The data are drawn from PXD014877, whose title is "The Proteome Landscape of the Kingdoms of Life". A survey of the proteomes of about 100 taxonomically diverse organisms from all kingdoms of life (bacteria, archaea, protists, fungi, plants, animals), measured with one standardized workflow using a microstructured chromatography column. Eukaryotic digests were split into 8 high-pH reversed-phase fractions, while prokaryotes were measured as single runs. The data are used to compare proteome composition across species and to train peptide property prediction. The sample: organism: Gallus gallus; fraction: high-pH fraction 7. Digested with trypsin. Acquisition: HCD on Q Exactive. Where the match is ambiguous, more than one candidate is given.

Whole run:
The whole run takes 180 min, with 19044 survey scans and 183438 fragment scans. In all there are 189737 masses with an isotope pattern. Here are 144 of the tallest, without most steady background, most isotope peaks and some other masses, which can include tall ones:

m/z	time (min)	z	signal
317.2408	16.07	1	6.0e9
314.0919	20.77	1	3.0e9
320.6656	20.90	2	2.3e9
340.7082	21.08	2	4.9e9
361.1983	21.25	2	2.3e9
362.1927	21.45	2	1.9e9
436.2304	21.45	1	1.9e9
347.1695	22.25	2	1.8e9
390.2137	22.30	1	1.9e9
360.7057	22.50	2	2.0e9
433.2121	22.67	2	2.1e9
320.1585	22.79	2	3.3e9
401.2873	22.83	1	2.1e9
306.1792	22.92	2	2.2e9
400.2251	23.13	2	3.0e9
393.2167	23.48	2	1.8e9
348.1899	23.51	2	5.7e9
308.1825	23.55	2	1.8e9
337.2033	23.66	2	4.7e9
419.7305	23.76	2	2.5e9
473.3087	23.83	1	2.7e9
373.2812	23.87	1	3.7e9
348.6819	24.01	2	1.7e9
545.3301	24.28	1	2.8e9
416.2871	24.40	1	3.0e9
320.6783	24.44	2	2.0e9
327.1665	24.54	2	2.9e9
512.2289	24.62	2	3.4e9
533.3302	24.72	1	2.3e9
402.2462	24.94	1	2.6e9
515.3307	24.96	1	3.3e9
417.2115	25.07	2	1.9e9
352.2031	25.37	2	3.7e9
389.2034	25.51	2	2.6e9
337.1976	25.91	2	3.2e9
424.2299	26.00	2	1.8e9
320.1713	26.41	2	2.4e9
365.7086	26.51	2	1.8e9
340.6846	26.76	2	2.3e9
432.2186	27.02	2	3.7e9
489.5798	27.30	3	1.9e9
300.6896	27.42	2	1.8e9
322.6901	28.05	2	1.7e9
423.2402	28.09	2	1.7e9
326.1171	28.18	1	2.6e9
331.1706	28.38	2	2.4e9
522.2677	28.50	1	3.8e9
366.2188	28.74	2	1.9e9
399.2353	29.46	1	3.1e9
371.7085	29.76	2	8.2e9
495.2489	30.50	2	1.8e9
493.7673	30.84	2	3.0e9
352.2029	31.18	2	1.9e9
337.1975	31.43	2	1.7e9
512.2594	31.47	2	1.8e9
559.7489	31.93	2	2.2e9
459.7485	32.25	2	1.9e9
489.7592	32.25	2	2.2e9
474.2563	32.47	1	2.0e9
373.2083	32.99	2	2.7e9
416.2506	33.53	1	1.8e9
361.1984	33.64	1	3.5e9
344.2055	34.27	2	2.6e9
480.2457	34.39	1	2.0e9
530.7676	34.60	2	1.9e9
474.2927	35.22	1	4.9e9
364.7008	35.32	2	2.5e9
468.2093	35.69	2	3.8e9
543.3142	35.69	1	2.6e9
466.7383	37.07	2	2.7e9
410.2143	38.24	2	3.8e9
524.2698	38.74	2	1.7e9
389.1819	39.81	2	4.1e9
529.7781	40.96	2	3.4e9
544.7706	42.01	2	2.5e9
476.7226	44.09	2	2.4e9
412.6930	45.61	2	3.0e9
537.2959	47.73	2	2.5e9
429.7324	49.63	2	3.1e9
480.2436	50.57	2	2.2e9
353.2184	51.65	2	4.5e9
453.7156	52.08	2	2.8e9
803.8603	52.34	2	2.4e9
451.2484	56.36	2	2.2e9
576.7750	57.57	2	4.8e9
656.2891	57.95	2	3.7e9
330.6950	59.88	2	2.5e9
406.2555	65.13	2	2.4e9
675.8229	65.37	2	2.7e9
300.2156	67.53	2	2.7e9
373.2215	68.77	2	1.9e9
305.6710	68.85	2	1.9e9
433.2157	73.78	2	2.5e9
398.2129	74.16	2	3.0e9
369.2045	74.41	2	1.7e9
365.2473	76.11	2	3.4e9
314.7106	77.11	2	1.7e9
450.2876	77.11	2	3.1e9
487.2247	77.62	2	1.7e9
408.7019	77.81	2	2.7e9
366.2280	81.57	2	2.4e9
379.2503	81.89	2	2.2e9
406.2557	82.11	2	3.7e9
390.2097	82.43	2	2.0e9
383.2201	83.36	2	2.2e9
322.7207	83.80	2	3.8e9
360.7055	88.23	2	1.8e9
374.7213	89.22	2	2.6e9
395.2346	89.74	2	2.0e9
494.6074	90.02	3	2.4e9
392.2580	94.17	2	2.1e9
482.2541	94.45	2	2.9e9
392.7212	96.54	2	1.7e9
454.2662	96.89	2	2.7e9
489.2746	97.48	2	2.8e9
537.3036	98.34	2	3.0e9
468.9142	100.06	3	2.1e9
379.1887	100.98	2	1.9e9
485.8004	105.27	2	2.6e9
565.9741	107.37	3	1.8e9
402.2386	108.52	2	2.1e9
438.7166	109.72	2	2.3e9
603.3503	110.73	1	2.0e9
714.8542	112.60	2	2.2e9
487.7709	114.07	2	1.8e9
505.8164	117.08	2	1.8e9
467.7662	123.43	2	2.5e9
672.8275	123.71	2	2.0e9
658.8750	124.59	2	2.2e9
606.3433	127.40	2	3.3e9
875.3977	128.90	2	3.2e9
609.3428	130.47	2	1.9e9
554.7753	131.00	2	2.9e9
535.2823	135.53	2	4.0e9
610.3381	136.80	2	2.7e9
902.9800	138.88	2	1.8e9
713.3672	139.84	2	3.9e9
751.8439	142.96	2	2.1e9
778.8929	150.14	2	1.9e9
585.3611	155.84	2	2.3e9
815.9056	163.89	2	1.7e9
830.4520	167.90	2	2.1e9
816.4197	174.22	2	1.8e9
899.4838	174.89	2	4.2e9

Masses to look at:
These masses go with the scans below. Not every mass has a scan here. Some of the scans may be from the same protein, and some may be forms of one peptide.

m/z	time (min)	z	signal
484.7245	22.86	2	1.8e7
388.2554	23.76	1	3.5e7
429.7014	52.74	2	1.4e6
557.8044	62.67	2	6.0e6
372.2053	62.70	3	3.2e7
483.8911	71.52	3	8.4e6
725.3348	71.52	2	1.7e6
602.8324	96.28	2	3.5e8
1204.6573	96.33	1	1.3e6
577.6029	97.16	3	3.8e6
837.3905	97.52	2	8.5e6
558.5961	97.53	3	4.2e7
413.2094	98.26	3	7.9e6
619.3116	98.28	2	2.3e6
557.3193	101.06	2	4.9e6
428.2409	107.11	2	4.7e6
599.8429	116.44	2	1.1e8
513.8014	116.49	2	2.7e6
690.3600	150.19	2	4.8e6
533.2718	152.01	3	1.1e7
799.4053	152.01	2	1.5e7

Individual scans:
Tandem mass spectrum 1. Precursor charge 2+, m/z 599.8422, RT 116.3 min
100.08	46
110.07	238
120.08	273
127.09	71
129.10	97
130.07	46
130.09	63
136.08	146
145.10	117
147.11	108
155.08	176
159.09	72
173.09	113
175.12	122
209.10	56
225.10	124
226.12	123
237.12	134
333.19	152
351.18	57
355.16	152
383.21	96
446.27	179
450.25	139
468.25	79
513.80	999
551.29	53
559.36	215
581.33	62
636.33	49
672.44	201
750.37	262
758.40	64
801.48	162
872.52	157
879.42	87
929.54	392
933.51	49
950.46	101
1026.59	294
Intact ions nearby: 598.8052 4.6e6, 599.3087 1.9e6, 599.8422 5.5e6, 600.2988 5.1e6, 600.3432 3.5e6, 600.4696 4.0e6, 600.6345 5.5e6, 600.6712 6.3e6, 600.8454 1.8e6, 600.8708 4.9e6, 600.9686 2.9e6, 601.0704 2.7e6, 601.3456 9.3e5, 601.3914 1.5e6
Rank 1: ATPGAELLLGTR
Posterior probability: 99%
Other possibilities: none
From: TAP binding protein (TPN, A4F5A9)
Peak labels:
y1: 175.12
y3: 333.19
y4: 446.27
y5: 559.36
y6: 672.44
y7: 801.48
y8: 872.52
y9: 929.54
y10: 1026.59
y10^2: 513.80
b2: 173.09
b2-H2O: 155.08
a2: 145.10
int PGA: 226.12
int PGAE: 355.16
int PGAEL: 468.25
int PGAELL: 581.33
Probably mixed in: AHAAVWNVAEAQADFAK/3 at m/z 600.30, with y1 147.11, b2 209.10, b4 351.18, b5 450.25, y5 551.29, b6 636.33, b7 750.37, y8 879.42, y9 950.46

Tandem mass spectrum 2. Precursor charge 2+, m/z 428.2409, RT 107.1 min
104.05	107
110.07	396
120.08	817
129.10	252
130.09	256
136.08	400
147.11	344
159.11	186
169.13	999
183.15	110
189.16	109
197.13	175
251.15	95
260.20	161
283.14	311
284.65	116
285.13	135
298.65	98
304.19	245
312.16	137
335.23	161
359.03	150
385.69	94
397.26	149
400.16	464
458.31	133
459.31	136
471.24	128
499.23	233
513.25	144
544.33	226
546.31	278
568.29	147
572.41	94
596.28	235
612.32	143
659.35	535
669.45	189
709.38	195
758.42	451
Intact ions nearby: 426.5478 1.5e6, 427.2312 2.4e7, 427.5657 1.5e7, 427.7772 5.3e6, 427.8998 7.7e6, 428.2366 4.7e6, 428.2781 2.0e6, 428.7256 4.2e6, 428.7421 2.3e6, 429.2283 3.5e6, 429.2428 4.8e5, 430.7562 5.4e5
Rank 1: PVDFHIK
Posterior probability: 98%
Other possibilities: none
From: Lethal(3)malignant brain tumor-like protein 2 (L3MBTL2, A0A8V0YAU5)
Peak labels:
y1: 147.11
y2: 260.20
y3: 397.26
y4: 544.33
y5: 659.35
y6: 758.42
b2: 197.13
b3: 312.16
b5: 596.28
b5^2: 298.65
y1-H2O: 129.10
y1-NH3: 130.09
a2: 169.13
a5: 568.29
int HI: 251.15
int FH: 285.13
int DFH: 400.16
int VDFH: 499.23
int DFHI: 513.25
immonium H: 110.07
immonium F: 120.08

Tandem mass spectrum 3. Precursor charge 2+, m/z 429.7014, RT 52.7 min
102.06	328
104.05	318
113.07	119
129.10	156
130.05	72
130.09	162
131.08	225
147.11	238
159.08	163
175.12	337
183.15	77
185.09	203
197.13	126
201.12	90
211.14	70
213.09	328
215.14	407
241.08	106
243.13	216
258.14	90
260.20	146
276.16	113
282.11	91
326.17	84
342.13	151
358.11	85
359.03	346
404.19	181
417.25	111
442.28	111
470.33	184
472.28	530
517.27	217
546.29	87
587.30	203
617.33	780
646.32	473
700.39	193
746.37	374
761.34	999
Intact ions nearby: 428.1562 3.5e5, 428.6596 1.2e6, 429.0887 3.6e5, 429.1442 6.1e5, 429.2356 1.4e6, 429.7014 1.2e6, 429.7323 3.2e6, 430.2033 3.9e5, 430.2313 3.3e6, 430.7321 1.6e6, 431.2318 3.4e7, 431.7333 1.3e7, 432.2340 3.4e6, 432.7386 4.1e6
Rank 1: PDENEVR
Posterior probability: 40%
Other possibilities: PDEINDR (prob. 20%)
More than one sequence is compatible with the scan.
Peak labels under the best match:
y1: 175.12
y4: 517.27
y5: 646.32
y6: 761.34
b2: 213.09
b3: 342.13
a2: 185.09
immonium E: 102.06

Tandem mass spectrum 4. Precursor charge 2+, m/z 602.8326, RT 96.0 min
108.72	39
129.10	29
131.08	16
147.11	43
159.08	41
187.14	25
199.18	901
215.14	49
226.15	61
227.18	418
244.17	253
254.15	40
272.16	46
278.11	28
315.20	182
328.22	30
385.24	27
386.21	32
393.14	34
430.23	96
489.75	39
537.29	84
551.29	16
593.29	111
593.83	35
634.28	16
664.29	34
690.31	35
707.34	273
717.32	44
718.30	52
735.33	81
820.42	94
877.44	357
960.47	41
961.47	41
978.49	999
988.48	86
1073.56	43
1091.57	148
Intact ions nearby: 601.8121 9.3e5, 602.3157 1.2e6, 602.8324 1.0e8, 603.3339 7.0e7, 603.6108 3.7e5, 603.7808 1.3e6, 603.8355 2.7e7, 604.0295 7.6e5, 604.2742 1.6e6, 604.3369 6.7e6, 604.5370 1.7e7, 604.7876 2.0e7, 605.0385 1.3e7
Rank 1: ILTGLNYDAPK
Posterior probability: 99%
Other possibilities: none
From: Sterol-4-alpha-carboxylate 3-dehydrogenase, decarboxylating (NSDHL, E1C279)
Peak labels:
y1: 147.11
y2: 244.17
y3: 315.20
y4: 430.23
y5: 593.29
y6: 707.34
y7: 820.42
y8: 877.44
y9: 978.49
y9^2: 489.75
y10: 1091.57
b2: 227.18
b3: 328.22
b4: 385.24
y1-H2O: 129.10
y2-H2O: 226.15
y6-NH3: 690.31
y9-NH3: 961.47
y10-H2O: 1073.56
y10-H2O^2: 537.29
a2: 199.18
p-H2O^2: 593.83
int TG-CO: 131.08
int TG: 159.08
int LT-CO: 187.14
int LT: 215.14
int LTG-H2O: 254.15
int LTG: 272.16
int NY: 278.11
int TGLN: 386.21
int NYD: 393.14

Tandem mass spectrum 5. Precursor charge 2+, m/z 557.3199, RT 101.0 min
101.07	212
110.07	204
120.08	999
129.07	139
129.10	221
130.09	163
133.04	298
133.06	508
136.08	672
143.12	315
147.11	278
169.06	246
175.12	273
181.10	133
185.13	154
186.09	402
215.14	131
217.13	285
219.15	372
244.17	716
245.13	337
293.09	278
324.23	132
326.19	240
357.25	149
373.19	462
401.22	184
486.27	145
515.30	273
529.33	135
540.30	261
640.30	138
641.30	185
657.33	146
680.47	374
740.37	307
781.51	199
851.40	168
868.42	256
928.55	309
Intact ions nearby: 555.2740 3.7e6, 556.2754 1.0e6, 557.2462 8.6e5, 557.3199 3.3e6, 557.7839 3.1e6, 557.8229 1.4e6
Rank 1: GQM(+15.99)TPLLLPK
Posterior probability: 99%
Other possibilities: none
From: Apoptosis enhancing nuclease (AEN, A0A8V0YMC8)
Peak labels:
y1: 147.11
y2: 244.17
y3: 357.25
y6: 680.47
y7: 781.51
y8: 928.55
b2: 186.09
y1-H2O: 129.10
y1-NH3: 130.09
b2-NH3: 169.06
b7-NH3: 740.37
int PLL: 324.23
immonium Q: 101.07

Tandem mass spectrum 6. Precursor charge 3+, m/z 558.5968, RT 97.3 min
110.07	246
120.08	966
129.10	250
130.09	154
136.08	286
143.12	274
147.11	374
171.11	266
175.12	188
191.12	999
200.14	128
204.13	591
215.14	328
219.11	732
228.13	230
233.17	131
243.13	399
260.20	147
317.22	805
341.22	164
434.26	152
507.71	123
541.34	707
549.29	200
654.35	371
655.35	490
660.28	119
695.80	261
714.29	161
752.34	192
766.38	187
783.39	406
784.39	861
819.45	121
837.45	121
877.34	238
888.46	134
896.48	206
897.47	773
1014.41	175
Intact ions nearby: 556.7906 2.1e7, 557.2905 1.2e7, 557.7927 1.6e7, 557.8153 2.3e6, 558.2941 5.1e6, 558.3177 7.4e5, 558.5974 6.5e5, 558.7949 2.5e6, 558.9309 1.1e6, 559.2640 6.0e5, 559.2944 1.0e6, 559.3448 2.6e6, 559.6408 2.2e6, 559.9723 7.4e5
Rank 1: VALAGTFHYYSC(+57.02)ER
Posterior probability: 99%
Other possibilities: none
From: Sterol-4-alpha-carboxylate 3-dehydrogenase, decarboxylating (NSDHL, E1C279)
Peak labels:
y1: 175.12
y5: 714.29
y6: 877.34
y7: 1014.41
y7^2: 507.71
y10^2: 660.28
y11^2: 695.80
y12^2: 752.34
b2: 171.11
a2: 143.12
immonium H: 110.07
immonium F: 120.08
immonium Y: 136.08

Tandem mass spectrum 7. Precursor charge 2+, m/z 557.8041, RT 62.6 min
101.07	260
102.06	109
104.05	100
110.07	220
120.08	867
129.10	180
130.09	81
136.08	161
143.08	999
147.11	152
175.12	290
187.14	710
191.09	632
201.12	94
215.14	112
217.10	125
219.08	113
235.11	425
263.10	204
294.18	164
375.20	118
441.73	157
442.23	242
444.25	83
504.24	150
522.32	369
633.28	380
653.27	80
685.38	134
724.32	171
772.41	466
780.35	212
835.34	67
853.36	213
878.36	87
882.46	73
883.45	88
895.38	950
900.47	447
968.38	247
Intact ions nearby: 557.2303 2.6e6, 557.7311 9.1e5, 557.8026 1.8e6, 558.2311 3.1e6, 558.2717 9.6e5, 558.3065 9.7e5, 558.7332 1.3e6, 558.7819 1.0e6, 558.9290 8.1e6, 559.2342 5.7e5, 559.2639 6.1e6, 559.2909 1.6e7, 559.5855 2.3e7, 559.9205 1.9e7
Rank 1: TLQSYPHLR
Posterior probability: 99%
Other possibilities: none
From: Sterol-4-alpha-carboxylate 3-dehydrogenase, decarboxylating (NSDHL, E1C279)
Peak labels:
y1: 175.12
y4: 522.32
y5: 685.38
y6: 772.41
y7: 900.47
b2: 215.14
y7-H2O: 882.46
y7-NH3: 883.45
y7-H2O^2: 441.73
y7-NH3^2: 442.23
a2: 187.14
immonium Q: 101.07
immonium H: 110.07
immonium Y: 136.08
Probably mixed in: SMDFEEAER/2 at m/z 557.23, with b2 219.08, y3 375.20, y4 504.24, y5 633.28, y6 780.35, y7 895.38

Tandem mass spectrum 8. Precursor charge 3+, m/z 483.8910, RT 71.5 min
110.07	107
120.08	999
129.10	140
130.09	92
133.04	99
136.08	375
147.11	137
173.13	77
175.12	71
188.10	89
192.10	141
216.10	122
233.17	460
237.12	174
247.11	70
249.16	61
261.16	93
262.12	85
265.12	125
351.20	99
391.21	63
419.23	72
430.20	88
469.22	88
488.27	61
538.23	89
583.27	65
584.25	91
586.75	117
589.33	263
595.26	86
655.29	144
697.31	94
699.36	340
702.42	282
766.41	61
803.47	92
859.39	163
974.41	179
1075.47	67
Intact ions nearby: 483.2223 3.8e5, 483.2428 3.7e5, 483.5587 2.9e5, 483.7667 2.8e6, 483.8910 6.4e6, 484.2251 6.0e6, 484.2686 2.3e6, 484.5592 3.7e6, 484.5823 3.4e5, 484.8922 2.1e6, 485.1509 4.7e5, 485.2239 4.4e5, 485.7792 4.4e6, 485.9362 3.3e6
Rank 1: LFNTDC(+57.02)PNHGFK
Posterior probability: 99%
Other possibilities: none
From: Lethal(3)malignant brain tumor-like protein 2 (L3MBTL2, A0A8V0YAU5)
Peak labels:
y1: 147.11
y3: 351.20
y4: 488.27
y6: 699.36
y7: 859.39
y7^2: 430.20
y8: 974.41
y9: 1075.47
y9^2: 538.23
y10^2: 595.26
b2: 261.16
y1-H2O: 129.10
y1-NH3: 130.09
y10-NH3^2: 586.75
a2: 233.17
int NT-CO: 188.10
int NT: 216.10
int FN: 262.12
immonium H: 110.07
immonium F: 120.08
immonium C(cam): 133.04

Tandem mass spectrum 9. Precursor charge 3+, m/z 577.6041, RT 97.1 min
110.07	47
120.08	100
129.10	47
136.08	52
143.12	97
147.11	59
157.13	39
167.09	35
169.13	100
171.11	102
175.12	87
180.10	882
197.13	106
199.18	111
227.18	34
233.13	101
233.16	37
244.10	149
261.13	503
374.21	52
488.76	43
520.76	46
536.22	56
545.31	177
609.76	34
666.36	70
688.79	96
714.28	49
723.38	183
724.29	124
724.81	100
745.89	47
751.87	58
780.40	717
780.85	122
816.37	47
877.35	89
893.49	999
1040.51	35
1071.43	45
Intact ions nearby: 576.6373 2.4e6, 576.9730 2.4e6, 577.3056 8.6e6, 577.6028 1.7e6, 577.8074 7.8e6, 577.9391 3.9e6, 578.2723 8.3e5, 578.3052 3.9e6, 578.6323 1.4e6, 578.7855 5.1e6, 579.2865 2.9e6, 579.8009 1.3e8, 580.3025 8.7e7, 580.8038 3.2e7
Compared with scan 6, the neutral mass is about 57.02 Da heavier. Recurring here: scan 6's b2, y1, y5 and y6. Shifted by that mass, divided by the ion's charge: that scan's y7 to 1071.43, y7^2 to 536.22, y10^2 to 688.79, y12^2 to 780.85.
Rank 1: VALAGTFH(+57.02)YYSC(+57.02)ER
Posterior probability: 90%
Other possibilities: none
From: Sterol-4-alpha-carboxylate 3-dehydrogenase, decarboxylating (NSDHL, E1C279)
Peak labels:
y1: 175.12
y5: 714.28
y6: 877.35
y7: 1071.43
y7^2: 536.22
y8^2: 609.76
y10^2: 688.79
y12^2: 780.85
y13^2: 816.37
b2: 171.11
a2: 143.12
immonium H: 110.07
immonium F: 120.08
immonium Y: 136.08

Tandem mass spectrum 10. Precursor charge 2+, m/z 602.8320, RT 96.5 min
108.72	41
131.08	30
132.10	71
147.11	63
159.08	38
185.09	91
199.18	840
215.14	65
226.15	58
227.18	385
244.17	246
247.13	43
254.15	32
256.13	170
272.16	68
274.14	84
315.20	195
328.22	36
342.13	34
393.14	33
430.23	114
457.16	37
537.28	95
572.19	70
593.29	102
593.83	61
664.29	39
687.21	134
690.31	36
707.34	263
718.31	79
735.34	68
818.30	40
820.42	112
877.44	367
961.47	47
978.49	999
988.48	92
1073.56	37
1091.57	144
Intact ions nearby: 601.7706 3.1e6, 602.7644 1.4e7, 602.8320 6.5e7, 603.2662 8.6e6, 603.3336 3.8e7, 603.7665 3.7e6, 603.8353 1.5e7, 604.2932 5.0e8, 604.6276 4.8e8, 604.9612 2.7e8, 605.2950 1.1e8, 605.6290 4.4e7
The same precursor as scan 4. Shared peaks include scan 4's y3, y4, y5, y6, y7, y8, y9 and y10.
Rank 1: ILTGLNYDAPK
Posterior probability: 99%
Other possibilities: none
From: Sterol-4-alpha-carboxylate 3-dehydrogenase, decarboxylating (NSDHL, E1C279)
Peak labels:
y1: 147.11
y2: 244.17
y3: 315.20
y4: 430.23
y5: 593.29
y6: 707.34
y7: 820.42
y8: 877.44
y9: 978.49
y10: 1091.57
b2: 227.18
b3: 328.22
y2-H2O: 226.15
y6-NH3: 690.31
y9-NH3: 961.47
y10-H2O: 1073.56
y10-H2O^2: 537.28
a2: 199.18
p-H2O^2: 593.83
int TG-CO: 131.08
int TG: 159.08
int LT: 215.14
int LTG-H2O: 254.15
int LTG: 272.16
int NYD: 393.14

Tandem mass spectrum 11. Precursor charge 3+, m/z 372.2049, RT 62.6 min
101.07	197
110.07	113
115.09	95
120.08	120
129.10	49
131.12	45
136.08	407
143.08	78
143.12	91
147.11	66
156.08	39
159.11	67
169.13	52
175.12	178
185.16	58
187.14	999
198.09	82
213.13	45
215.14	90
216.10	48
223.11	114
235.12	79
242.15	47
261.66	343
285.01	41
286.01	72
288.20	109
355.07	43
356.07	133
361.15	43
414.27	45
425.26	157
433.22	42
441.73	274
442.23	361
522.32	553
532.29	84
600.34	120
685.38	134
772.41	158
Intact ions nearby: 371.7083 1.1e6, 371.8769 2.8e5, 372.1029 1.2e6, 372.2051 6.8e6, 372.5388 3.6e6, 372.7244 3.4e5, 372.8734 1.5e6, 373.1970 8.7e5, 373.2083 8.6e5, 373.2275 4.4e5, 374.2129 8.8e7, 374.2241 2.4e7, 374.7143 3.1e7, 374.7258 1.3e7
The same neutral mass as scan 7, at another charge and at about the same time. Recurring here: that scan's b2, y1, y4, y5 and y6.
Rank 1: TLQSYPHLR
Posterior probability: 99%
Other possibilities: none
From: Sterol-4-alpha-carboxylate 3-dehydrogenase, decarboxylating (NSDHL, E1C279)
Peak labels:
y1: 175.12
y2: 288.20
y3: 425.26
y3^2: 213.13
y4: 522.32
y4^2: 261.66
y5: 685.38
y6: 772.41
b2: 215.14
y7-H2O^2: 441.73
y7-NH3^2: 442.23
a2: 187.14
int QS-H2O: 198.09
int QS: 216.10
int PH: 235.12
int LQ: 242.15
immonium Q: 101.07
immonium H: 110.07
immonium Y: 136.08

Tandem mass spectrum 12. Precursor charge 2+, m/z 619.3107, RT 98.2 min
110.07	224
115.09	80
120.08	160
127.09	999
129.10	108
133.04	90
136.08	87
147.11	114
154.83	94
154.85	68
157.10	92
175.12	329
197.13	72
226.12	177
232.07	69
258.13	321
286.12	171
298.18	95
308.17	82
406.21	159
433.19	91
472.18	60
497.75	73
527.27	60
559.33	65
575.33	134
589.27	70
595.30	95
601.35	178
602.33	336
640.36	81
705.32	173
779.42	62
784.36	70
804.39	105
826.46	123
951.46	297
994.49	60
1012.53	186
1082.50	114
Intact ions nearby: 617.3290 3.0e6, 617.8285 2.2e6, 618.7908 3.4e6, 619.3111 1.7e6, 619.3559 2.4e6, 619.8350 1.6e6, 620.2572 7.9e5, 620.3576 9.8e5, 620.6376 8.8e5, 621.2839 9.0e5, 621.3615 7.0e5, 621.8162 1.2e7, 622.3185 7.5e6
Rank 1: VGSPIHLHC(+57.02)AF
Posterior probability: 65%
Other possibilities: none
From: TAP binding protein (TPN, A4F5A9), if the peptide is right
Peak labels:
y6: 784.36
y8: 994.49
y8^2: 497.75
b2: 157.10
b3-H2O: 226.12
a2: 129.10
immonium H: 110.07
immonium F: 120.08
immonium C(cam): 133.04

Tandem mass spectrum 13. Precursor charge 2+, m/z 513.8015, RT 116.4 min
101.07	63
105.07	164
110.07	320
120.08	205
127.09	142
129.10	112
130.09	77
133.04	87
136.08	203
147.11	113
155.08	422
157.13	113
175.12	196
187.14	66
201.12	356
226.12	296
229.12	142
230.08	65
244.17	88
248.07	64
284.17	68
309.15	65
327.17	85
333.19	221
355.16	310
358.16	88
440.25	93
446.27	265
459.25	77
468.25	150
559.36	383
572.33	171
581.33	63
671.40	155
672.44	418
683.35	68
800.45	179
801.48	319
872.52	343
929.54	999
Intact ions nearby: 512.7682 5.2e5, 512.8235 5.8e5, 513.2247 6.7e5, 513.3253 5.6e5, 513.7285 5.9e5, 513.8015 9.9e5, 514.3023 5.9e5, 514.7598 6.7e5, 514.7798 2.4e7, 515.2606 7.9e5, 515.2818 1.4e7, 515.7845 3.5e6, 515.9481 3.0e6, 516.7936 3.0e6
Relative to scan 1, this peptide measures about 172.08 Da lighter. Shared peaks include that scan's y1, y3, y4, y5, y6, y7, y8 and y9.
Rank 1: PGAELLLGTR
Posterior probability: 99%
Other possibilities: none
From: TAP binding protein (TPN, A4F5A9)
Peak labels:
y1: 175.12
y3: 333.19
y4: 446.27
y5: 559.36
y6: 672.44
y7: 801.48
y8: 872.52
y9: 929.54
b2: 155.08
b3: 226.12
b4: 355.16
b5: 468.25
b6: 581.33
a2: 127.09
a4: 327.17
a5: 440.25

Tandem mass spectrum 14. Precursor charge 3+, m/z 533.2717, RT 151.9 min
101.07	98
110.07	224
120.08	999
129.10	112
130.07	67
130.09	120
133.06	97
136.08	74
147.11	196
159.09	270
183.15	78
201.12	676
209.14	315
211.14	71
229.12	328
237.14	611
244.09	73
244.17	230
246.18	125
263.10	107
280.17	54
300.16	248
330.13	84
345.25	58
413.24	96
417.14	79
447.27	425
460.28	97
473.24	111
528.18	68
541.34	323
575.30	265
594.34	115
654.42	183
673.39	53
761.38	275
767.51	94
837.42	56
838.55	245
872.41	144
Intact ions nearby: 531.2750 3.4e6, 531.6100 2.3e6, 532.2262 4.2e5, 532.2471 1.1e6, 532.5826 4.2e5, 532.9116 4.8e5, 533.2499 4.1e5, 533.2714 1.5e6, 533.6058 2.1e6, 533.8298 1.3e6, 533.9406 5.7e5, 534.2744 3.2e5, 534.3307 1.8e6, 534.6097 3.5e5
Rank 1: HVPLFDQWDDVVK
Posterior probability: 99%
Other possibilities: none
From: Lethal(3)malignant brain tumor-like protein 2 (L3MBTL2, A0A8V0YAU5)
Peak labels:
y1: 147.11
y2: 246.18
y3: 345.25
y4: 460.28
y5: 575.30
y6: 761.38
b2: 237.14
b4: 447.27
b5: 594.34
b7: 837.42
y1-H2O: 129.10
y1-NH3: 130.09
y7-NH3: 872.41
a2: 209.14
int PL-CO: 183.15
int PL: 211.14
int DQ: 244.09
int FD: 263.10
int DDV: 330.13
int WDD: 417.14
int PLFD: 473.24
immonium Q: 101.07
immonium H: 110.07
immonium F: 120.08
immonium W: 159.09

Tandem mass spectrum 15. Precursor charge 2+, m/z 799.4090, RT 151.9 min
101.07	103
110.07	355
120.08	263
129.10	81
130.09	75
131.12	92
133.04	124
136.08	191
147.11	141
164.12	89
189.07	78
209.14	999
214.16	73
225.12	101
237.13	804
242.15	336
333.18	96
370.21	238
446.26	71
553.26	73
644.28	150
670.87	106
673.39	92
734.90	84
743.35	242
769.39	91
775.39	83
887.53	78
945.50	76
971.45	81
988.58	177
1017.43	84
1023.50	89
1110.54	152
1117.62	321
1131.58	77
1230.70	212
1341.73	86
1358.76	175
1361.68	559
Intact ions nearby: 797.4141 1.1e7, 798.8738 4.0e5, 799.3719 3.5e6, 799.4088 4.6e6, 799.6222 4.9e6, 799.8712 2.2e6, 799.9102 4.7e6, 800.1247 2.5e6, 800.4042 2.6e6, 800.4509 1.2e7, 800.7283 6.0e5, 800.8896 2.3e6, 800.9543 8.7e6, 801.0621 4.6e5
Rank 1: HVPLFDQWDDVVK
Posterior probability: 90%
Other possibilities: none
From: Lethal(3)malignant brain tumor-like protein 2 (L3MBTL2, A0A8V0YAU5)
Peak labels:
y1: 147.11
y11: 1361.68
b2: 237.13
b8: 1023.50
y1-H2O: 129.10
y1-NH3: 130.09
a2: 209.14
immonium Q: 101.07
immonium H: 110.07
immonium F: 120.08

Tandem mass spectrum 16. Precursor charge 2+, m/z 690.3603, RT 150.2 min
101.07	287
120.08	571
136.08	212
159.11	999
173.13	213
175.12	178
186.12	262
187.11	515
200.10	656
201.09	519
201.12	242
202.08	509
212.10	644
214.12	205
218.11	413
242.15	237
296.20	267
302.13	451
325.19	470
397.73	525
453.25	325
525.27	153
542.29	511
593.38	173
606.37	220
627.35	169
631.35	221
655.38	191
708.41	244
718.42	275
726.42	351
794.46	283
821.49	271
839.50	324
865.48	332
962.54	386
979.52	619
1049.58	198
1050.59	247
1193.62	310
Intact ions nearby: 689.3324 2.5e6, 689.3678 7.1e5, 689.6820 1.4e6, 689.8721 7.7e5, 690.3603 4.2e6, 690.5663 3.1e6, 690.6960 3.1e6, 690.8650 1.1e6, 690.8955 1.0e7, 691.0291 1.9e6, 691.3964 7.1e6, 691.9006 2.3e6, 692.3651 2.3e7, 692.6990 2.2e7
Rank 1: SVDVNFTESLLR
Posterior probability: 99%
Other possibilities: none
From: Programmed cell death protein 10 (PDCD10, Q5ZIV5)
Peak labels:
y1: 175.12
y6: 718.42
y7: 865.48
y8: 979.52
y10: 1193.62
b2: 187.11
b3: 302.13
a2: 159.11
immonium F: 120.08

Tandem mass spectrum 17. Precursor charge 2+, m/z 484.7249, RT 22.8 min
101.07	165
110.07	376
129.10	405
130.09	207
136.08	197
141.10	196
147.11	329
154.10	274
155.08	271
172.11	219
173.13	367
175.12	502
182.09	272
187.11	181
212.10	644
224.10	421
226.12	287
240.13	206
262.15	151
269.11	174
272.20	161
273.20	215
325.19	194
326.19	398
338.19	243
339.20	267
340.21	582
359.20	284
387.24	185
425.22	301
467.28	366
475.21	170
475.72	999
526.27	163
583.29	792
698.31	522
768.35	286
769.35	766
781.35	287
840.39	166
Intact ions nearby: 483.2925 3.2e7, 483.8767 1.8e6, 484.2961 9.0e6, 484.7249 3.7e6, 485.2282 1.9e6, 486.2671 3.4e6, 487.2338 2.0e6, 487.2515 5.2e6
Rank 1: QAADGTYSR
Posterior probability: 99%
Other possibilities: none
From: TAP binding protein (TPN, A4F5A9)
Peak labels:
y1: 175.12
y2: 262.15
y3: 425.22
y4: 526.27
y5: 583.29
y6: 698.31
y7: 769.35
y8: 840.39
b2-H2O: 182.09
a1: 101.07
a2: 172.11
p-H2O^2: 475.72
immonium Y: 136.08

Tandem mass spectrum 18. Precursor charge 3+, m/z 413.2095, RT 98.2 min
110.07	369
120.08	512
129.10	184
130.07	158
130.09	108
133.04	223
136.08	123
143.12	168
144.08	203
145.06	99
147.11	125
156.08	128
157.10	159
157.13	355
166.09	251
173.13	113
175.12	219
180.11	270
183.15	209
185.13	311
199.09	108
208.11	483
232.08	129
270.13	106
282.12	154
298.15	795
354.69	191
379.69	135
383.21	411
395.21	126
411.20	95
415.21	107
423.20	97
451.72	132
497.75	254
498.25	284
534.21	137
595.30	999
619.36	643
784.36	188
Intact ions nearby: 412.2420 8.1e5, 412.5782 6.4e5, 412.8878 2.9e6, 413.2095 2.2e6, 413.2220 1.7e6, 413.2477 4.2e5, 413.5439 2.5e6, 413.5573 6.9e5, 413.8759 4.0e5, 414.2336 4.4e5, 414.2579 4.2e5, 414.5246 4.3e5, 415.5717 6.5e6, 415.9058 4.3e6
Rank 1: VGSPIHLHC(+57.02)AF
Posterior probability: 85%
Other possibilities: none
From: TAP binding protein (TPN, A4F5A9)
Peak labels:
y1: 166.09
y4: 534.21
y6: 784.36
y8^2: 497.75
b2: 157.10
a2: 129.10
immonium H: 110.07
immonium F: 120.08
immonium C(cam): 133.04

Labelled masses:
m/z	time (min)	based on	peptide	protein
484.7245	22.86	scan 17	QAADGTYSR	TPN
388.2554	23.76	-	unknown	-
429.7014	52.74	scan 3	PDENEVR (only a guess)	-
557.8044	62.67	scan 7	TLQSYPHLR	NSDHL
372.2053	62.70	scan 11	TLQSYPHLR	NSDHL
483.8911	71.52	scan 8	LFNTDC(+57.02)PNHGFK	L3MBTL2
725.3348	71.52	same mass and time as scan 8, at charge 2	LFNTDC(+57.02)PNHGFK	L3MBTL2
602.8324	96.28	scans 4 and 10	ILTGLNYDAPK	NSDHL
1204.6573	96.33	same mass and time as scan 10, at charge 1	ILTGLNYDAPK	NSDHL
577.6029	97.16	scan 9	VALAGTFH(+57.02)YYSC(+57.02)ER	NSDHL
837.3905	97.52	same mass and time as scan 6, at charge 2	VALAGTFHYYSC(+57.02)ER	NSDHL
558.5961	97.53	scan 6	VALAGTFHYYSC(+57.02)ER	NSDHL
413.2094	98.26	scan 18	VGSPIHLHC(+57.02)AF	TPN
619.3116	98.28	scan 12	VGSPIHLHC(+57.02)AF (uncertain)	TPN, if the peptide is right
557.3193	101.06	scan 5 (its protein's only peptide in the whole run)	GQM(+15.99)TPLLLPK	AEN (rests on one peptide)
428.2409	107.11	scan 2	PVDFHIK	L3MBTL2
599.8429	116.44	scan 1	ATPGAELLLGTR	TPN
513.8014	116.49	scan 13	PGAELLLGTR	TPN
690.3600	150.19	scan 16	SVDVNFTESLLR	PDCD10
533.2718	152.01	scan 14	HVPLFDQWDDVVK	L3MBTL2
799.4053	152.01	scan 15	HVPLFDQWDDVVK	L3MBTL2

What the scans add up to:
- Scans 1, 13, 17 and 18: 4 peptides of TAP binding protein (TPN, A4F5A9). These scans cover residues 176-186, 221-232 and 340-348 of its 430 residues. Scan 12 may belong here too.
- Scans 2, 8, 14 and 15: 3 peptides of Lethal(3)malignant brain tumor-like protein 2 (L3MBTL2, A0A8V0YAU5). These scans cover residues 237-249, 345-351 and 564-575 of its 744 residues.
- Scans 4, 6, 7, 9, 10 and 11: 3 peptides of Sterol-4-alpha-carboxylate 3-dehydrogenase, decarboxylating (NSDHL, E1C279). These scans cover residues 254-264, 301-314 and 334-342 of its 346 residues.